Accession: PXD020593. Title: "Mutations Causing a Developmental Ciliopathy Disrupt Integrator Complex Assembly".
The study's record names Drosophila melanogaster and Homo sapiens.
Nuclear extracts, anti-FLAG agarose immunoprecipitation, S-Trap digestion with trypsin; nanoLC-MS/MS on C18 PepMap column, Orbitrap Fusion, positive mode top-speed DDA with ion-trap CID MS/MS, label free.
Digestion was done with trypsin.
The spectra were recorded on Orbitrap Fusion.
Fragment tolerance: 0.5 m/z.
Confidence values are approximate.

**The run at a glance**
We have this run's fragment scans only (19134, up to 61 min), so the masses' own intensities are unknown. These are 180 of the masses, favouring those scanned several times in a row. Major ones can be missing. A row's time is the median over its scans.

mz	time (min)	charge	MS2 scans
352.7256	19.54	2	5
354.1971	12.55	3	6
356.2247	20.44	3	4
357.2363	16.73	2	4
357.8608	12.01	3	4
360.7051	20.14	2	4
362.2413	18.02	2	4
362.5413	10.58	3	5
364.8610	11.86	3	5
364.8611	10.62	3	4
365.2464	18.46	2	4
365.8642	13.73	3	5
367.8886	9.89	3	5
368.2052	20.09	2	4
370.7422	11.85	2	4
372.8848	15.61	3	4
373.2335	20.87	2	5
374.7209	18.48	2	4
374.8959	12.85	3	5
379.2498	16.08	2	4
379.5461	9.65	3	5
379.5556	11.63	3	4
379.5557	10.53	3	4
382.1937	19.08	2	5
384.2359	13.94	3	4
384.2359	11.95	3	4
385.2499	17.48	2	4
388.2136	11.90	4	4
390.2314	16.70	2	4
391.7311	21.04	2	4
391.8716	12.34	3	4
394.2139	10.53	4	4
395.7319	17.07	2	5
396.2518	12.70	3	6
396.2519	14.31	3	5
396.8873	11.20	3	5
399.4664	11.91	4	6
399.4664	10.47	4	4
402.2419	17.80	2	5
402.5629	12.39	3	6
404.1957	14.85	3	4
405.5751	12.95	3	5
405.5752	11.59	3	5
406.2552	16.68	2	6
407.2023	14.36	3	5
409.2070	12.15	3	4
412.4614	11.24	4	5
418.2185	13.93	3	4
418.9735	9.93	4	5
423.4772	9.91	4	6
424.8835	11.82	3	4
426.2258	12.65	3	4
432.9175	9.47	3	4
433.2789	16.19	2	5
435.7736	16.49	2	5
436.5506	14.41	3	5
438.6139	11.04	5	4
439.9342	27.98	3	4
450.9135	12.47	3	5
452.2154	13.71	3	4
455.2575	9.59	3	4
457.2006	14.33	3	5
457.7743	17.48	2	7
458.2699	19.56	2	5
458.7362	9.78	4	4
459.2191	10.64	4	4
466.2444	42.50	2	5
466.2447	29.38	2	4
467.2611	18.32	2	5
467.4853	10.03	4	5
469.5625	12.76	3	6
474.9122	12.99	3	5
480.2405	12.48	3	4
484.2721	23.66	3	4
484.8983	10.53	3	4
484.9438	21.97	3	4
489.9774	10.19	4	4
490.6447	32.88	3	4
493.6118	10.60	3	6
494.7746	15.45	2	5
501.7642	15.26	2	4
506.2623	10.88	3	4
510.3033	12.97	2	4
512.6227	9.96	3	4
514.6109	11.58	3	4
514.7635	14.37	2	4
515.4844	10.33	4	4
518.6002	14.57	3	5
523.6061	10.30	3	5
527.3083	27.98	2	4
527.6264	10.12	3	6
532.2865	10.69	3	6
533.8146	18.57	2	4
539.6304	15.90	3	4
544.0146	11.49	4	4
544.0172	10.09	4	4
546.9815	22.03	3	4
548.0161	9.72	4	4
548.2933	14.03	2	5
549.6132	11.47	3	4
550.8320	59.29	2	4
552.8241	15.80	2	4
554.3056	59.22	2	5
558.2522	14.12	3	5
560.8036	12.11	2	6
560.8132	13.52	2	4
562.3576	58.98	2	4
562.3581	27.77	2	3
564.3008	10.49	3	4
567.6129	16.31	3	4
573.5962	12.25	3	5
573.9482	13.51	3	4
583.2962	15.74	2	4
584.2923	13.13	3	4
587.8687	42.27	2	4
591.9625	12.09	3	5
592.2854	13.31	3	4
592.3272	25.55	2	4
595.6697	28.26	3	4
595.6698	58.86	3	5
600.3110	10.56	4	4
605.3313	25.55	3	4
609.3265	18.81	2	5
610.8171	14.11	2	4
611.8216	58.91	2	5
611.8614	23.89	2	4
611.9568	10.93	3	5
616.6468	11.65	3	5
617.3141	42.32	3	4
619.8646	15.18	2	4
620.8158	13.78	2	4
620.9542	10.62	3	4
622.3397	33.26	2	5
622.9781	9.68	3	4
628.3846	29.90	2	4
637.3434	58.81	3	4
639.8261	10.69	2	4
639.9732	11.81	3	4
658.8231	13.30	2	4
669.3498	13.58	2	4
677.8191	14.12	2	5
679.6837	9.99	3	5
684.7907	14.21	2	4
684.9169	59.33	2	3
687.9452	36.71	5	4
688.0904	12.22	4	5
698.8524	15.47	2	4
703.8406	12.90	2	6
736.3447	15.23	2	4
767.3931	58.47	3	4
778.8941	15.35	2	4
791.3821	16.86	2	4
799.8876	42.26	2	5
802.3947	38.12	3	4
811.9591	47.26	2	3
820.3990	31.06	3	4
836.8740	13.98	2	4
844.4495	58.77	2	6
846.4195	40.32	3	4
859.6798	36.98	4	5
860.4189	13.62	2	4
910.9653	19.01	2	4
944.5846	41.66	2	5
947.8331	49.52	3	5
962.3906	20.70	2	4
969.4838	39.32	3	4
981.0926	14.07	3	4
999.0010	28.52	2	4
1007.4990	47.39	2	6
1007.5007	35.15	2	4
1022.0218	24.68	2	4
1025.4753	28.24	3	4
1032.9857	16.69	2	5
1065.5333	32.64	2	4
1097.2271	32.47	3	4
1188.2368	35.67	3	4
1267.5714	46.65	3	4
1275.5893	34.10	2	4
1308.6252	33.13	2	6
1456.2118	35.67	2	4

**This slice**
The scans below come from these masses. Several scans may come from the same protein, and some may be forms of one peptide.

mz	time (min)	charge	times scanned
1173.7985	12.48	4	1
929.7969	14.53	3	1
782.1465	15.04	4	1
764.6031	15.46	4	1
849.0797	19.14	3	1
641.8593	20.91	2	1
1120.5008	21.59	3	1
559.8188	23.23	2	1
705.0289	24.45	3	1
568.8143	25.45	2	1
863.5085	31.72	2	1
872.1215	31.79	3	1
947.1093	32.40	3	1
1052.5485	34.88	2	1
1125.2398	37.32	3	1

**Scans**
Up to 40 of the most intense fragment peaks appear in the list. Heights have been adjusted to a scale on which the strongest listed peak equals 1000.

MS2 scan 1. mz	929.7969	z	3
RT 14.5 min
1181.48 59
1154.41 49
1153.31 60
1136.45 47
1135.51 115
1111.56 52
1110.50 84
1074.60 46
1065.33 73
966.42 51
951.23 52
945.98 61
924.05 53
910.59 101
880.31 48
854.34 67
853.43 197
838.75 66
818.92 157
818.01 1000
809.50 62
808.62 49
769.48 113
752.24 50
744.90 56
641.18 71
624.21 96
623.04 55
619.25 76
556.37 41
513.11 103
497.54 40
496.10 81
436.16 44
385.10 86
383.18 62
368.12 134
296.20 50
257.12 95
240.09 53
Annotation:
240.09 → b2-17
257.12 → b2 or y2-18
368.12 → b3-17
385.10 → b3
496.10 → b4-17
513.11 → b4
619.25 → y6
624.21 → b5-17
641.18 → b5
752.24 → b6-17
769.48 → y16^2 or b6
818.01 → y17^2
853.43 → y8 or y18^2
880.31 → b7-17
910.59 → y20^2
945.98 → y21^2
966.42 → y9
1110.50 → y11
1111.56 → y11 M+1
1135.51 → b11-18
1153.31 → b11
1154.41 → b11 M+1
1181.48 → y12
Peptide call: QQQQQQQAGGAPPTSAAGSLPHGTSVQK (0.90)

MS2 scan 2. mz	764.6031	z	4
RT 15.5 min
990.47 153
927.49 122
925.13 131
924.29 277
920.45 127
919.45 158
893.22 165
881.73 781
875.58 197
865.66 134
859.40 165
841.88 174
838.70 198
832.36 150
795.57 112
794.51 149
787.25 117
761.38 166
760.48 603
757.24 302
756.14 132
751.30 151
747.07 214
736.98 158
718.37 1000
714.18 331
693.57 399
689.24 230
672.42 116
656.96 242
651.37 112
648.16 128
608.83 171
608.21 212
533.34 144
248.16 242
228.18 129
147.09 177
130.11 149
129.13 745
Annotation:
129.13 → y1-18
147.09 → y1
248.16 → y2
533.34 → y5
648.16 → y6
672.42 → y13^2 or b6
714.18 → y20^3
736.98 → y14^2
757.24 → y21^3
761.38 → y7
787.25 → b7
794.51 → y15^2
832.36 → y8
841.88 → b23^3
865.66 → b24^3
881.73 → y24^3
919.45 → y9
924.29 → y25^3
927.49 → y17^2
990.47 → y10
Peptide call: ADVKEEDEGDNHEDEKPQASALDATLTK (0.99)

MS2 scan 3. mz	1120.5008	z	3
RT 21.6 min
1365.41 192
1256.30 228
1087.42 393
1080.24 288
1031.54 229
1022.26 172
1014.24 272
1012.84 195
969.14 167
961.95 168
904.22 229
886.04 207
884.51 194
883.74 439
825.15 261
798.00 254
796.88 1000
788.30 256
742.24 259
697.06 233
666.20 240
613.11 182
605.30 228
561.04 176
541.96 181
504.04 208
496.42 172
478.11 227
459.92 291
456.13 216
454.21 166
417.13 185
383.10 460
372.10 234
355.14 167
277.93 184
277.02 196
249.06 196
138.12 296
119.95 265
Annotation:
119.95 → imm. F
249.06 → a2
277.02 → b2
372.10 → b3-18 or y7^2
454.21 → y4
504.04 → b4
666.20 → y13^2
742.24 → y7
1012.84 → y20^2
1014.24 → b21^2
1256.30 → y26^2
Peptide call: FELNSGEAGGNATSAMTNSSTSGSMNISNSHGLK isolated at M+1 (0.75); alternatively FELNSGEAGGNATSAMTN(deam)SSTSGSMNISNSHGLK (0.05); alternatively another sequence or form (0.20)
A deamidated peptide is hard to tell from a heavier isotope of the unmodified one.

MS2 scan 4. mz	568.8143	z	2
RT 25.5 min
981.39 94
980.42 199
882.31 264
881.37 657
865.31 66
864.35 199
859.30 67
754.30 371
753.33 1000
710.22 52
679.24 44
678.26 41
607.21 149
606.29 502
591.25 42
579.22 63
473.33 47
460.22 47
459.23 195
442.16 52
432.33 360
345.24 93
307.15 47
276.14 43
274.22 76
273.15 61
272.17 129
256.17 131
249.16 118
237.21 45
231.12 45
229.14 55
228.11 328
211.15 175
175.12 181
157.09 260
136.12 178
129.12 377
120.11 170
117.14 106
Annotation:
120.11 → imm. F
129.12 → a2
157.09 → b2
175.12 → y1
228.11 → a3
256.17 → b3
274.22 → y2
345.24 → y3
442.16 → y4-17
459.23 → y4
460.22 → y4 M+1
606.29 → y5
607.21 → y5 M+1
678.26 → b6
753.33 → y6
754.30 → y6 M+1
864.35 → y7-17
865.31 → y7-17 M+1
881.37 → y7
882.31 → y7 M+1
980.42 → y8
981.39 → y8 M+1
Peptide call: GVVQFFNAVR (0.99)

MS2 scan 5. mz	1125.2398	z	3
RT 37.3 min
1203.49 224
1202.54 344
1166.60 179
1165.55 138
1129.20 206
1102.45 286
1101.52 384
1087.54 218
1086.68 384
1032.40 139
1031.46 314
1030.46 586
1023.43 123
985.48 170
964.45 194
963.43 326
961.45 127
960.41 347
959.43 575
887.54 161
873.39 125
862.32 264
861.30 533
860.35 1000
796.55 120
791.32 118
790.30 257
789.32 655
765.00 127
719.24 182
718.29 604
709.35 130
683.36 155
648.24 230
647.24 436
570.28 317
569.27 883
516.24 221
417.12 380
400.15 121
Annotation:
400.15 → y3-17
417.12 → y3
516.24 → y4
647.24 → y5
648.24 → y5 M+1
718.29 → y6
719.24 → y6 M+1
789.32 → y7
790.30 → y7 M+1
860.35 → y8
861.30 → y8 M+1
959.43 → y9
960.41 → y9 M+1
985.48 → b17-17^2 or b17-18^2
1030.46 → y10
1031.46 → y10 M+1
1086.68 → b19^2
1101.52 → y11
1102.45 → y11 M+1
1202.54 → y12
1203.49 → y12 M+1
Peptide call: ILMPHPQALQYTSEYLTNATAAVAAAMVNQR (0.90)

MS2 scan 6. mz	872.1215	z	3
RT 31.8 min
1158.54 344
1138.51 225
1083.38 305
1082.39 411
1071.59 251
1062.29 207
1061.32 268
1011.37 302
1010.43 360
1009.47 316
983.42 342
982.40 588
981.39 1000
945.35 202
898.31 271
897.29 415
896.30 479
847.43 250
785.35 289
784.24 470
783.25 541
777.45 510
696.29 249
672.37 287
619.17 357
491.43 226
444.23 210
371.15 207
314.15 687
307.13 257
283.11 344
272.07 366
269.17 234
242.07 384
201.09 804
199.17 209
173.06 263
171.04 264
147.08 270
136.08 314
Annotation:
147.08 → y1
242.07 → y2-18
444.23 → y4
619.17 → b7
672.37 → y6 or b14^2
777.45 → y15^2
1061.32 → b11
1062.29 → b11 M+1
1071.59 → y10
1082.39 → y21^2
1158.54 → y11 or b12
Peptide call: QAHGGPAPEDTPGQLSAQSLIDAIIK (0.90)

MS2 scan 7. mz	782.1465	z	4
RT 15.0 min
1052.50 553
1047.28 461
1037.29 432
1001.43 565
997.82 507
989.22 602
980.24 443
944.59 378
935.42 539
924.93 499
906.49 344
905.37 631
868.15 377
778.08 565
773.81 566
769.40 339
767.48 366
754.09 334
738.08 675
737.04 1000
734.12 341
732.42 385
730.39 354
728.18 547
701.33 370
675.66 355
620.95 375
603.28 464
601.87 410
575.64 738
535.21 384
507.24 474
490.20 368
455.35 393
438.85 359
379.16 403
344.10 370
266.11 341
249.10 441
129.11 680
Annotation:
266.11 → b2
379.16 → b3
438.85 → b7^2
507.24 → b4
535.21 → y4
730.39 → b6-18
737.04 → y13^2
905.37 → y8
906.49 → y8 M+1
989.22 → b16^2
997.82 → y17^2
1052.50 → y9
Peptide call: QHLQLQQQQQQQHPPEPFGGQQPYKK (0.90)

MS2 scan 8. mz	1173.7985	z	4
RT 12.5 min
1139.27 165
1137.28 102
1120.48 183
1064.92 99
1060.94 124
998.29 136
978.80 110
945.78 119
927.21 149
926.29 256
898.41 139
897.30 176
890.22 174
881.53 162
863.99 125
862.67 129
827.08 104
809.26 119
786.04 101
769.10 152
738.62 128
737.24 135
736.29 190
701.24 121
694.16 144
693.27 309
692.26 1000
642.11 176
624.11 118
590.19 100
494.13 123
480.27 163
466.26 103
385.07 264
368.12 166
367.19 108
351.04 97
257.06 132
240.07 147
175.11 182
Annotation:
175.11 → y1
367.19 → b3
466.26 → y3
480.27 → b4
590.19 → b5-18
692.26 → y5
693.27 → y5 M+1
736.29 → b6
926.29 → y7
927.21 → y7 M+1
1120.48 → b9
1139.27 → y10
Peptide call: HTQIQQQQQQQQQQQQQQQQQQQQQQQQAAASM(ox)PEYQR (0.90)

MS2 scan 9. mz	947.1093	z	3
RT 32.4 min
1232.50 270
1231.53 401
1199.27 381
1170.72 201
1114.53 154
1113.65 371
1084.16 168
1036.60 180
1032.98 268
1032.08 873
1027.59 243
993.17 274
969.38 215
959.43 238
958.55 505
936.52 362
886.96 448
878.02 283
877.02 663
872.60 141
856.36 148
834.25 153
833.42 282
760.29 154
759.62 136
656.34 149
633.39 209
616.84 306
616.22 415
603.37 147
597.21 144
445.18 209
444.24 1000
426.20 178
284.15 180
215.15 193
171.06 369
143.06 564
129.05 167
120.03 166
Annotation:
120.03 → imm. F
143.06 → a2
171.06 → b2
284.15 → b3
597.21 → b6-17
616.22 → y10^2
759.62 → y13^2
833.42 → y14^2
877.02 → y15^2
958.55 → y16^2
1032.08 → y17^2
1113.65 → y18^2
1170.72 → y19^2
1231.53 → y10
1232.50 → y10 M+1
Peptide call: GILTDNYFYSFGDDPKEEVMTLER (0.90)

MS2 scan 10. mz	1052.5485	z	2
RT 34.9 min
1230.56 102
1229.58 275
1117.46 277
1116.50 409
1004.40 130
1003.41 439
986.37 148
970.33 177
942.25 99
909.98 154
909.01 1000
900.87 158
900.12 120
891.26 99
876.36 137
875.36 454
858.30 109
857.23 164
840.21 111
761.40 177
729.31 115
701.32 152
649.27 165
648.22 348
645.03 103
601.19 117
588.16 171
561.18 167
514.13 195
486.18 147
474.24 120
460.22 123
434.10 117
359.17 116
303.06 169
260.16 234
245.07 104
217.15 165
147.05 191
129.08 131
Annotation:
129.08 → y1-18
147.05 → y1
260.16 → y2
359.17 → y3
474.24 → y4
514.13 → b5-18
561.18 → y5
601.19 → b6-18
648.22 → y6
649.27 → y6 M+1
729.31 → b7-18
761.40 → y7
857.23 → b8-18
875.36 → y8
876.36 → y8 M+1
909.01 → y16^2
970.33 → b9-18
986.37 → y9-17
1003.41 → y9
1004.40 → y9 M+1
1116.50 → y10
1117.46 → y10 M+1
1229.58 → y11
1230.56 → y11 M+1
Peptide call: EGTPFSQQLLQNLSSDVLK (0.99)

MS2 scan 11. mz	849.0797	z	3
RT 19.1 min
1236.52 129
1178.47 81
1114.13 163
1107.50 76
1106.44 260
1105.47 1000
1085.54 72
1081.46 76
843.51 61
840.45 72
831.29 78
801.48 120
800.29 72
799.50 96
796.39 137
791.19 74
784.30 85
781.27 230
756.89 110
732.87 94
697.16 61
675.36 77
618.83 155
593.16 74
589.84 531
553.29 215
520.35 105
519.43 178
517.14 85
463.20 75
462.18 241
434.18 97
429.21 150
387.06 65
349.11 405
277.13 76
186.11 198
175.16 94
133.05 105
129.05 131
Annotation:
175.16 → y1
349.11 → y3
589.84 → y12^2
593.16 → y6-17
697.16 → y7
732.87 → y15^2 or b14^2
781.27 → b15^2
784.30 → y8
791.19 → b24^3
796.39 → y23^3
801.48 → y16^2
831.29 → b8
1085.54 → y21^2
1105.47 → y22-18^2 or y22-17^2
1114.13 → y22^2
1178.47 → y12
Peptide call: SAC(cam)GDLNILHSAKPPSISSSSSSSR (0.99)

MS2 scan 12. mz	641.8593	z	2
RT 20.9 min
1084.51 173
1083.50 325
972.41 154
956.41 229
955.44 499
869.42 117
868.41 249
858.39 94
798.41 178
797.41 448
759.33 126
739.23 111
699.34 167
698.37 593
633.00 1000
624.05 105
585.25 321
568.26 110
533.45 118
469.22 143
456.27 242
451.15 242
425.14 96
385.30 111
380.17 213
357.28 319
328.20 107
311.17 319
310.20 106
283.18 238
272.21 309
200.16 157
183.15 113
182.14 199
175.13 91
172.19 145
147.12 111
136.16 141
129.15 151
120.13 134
Annotation:
172.19 → a2
175.13 → y1
182.14 → b2-18
200.16 → b2
272.21 → y2
310.20 → b3-18
311.17 → b3-17
328.20 → b3
385.30 → y3
456.27 → y4
469.22 → b5-17 or y9-18^2
533.45 → y10-18^2
568.26 → b6-17 or y5-17
585.25 → y5 or b6
633.00 → p-18^2
698.37 → y6
699.34 → y6 M+1
797.41 → y7
798.41 → y7 M+1
868.41 → y8
869.42 → y8 M+1
955.44 → y9
956.41 → y9 M+1
1083.50 → y10
1084.51 → y10 M+1
Peptide call: QAQSAVLEAIPR (0.99)

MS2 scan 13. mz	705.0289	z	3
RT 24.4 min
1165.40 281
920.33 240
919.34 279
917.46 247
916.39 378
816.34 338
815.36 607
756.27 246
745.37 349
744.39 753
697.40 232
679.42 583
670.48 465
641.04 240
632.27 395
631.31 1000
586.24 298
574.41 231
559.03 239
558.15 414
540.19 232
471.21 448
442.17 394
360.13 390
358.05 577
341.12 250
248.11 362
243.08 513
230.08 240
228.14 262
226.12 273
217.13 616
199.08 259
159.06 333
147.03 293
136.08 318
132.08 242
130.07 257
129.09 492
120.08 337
Annotation:
129.09 → y1-18
147.03 → y1
230.08 → y2-18
243.08 → b2
248.11 → y2
341.12 → b3-17
358.05 → b3
471.21 → b4
540.19 → b5-18
558.15 → b5
574.41 → y5
631.31 → y6
632.27 → y6 M+1
679.42 → y13^2
744.39 → y7
745.37 → y7 M+1
756.27 → b7
815.36 → y8
816.34 → y8 M+1
916.39 → y9
917.46 → y9 M+1
Peptide call: NQDLSPTPSEQTAIGNLVTK (0.99)

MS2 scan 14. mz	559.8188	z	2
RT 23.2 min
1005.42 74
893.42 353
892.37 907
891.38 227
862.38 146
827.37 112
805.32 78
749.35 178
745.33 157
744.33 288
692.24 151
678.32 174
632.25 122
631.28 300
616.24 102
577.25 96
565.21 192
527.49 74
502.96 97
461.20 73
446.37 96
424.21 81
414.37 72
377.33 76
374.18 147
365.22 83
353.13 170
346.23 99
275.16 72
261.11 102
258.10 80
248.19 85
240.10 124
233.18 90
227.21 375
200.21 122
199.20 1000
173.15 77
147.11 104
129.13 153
Annotation:
129.13 → y1-18
147.11 → y1
199.20 → a2
227.21 → b2
248.19 → y2
377.33 → y3
577.25 → y5
692.24 → y6
805.32 → y7
892.37 → y8
893.42 → y8 M+1
1005.42 → y9
Peptide call: LISIDSLETK (0.99)

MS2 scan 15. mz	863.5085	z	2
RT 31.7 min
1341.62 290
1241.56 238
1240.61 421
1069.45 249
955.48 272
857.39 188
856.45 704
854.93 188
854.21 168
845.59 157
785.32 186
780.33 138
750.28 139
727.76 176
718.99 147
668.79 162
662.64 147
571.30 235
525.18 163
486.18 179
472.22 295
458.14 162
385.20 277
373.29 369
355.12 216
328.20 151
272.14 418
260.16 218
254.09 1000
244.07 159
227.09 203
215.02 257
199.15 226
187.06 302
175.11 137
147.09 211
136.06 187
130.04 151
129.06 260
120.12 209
Annotation:
129.06 → y1-18
147.09 → y1
244.07 → a3
254.09 → b3-18
260.16 → y2
272.14 → b3
355.12 → y3-18
373.29 → y3
385.20 → b4
458.14 → a5
472.22 → y4
486.18 → b5
525.18 → b6-18
571.30 → y5
718.99 → y14-18^2
727.76 → y14^2
785.32 → y7
854.21 → p-18^2
856.45 → y8
857.39 → y8 M+1
955.48 → y9
1069.45 → y10
1240.61 → y12
1241.56 → y12 M+1
1341.62 → y13
Peptide call: GTILTGNNVADVVVILK (0.99)

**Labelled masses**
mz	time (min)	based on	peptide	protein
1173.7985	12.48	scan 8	HTQIQQQQQQQQQQQQQQQQQQQQQQQQAAASM(ox)PEYQR	Smr
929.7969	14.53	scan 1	QQQQQQQAGGAPPTSAAGSLPHGTSVQK	Smr
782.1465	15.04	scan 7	QHLQLQQQQQQQHPPEPFGGQQPYKK	Smr
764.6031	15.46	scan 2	ADVKEEDEGDNHEDEKPQASALDATLTK	CG3817
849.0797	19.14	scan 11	SAC(cam)GDLNILHSAKPPSISSSSSSSR	borr
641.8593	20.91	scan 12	QAQSAVLEAIPR	CG1542
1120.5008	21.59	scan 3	FELNSGEAGGNATSAMTNSSTSGSMNISNSHGLK isolated at M+1 (uncertain)	Smr, if the peptide is right
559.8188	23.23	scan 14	LISIDSLETK	borr
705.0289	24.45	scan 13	NQDLSPTPSEQTAIGNLVTK	CG5641
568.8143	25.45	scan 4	GVVQFFNAVR	CG3817
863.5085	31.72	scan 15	GTILTGNNVADVVVILK	CG5641
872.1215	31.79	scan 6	QAHGGPAPEDTPGQLSAQSLIDAIIK	Smr
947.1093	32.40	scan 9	GILTDNYFYSFGDDPKEEVMTLER	CycK
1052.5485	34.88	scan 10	EGTPFSQQLLQNLSSDVLK	peng
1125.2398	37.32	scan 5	ILMPHPQALQYTSEYLTNATAAVAAAMVNQR	Smr

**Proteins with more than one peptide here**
- Scans 1, 5, 6, 7 and 8: 5 peptides of SANT domain protein SMRTER (Smr, Q9U4I2). These scans cover residues 208-245, 363-419, 1924-1951 and 2837-2862 of its 3469 residues. Scan 3 may belong here too.
- Scans 2 and 4: 2 peptides of RRP15-like protein (CG3817, Q9VFE6). These scans cover residues 93-120 and 152-161 of its 276 residues.
- Scans 11 and 14: 2 peptides of Borealin (borr, Q9VLD6). These scans cover residues 34-43 and 163-187 of its 315 residues.
- Scans 13 and 15: 2 peptides of Interleukin enhancer-binding factor 2 homolog (CG5641, Q9VG73). These scans cover residues 61-80 and 112-128 of its 396 residues.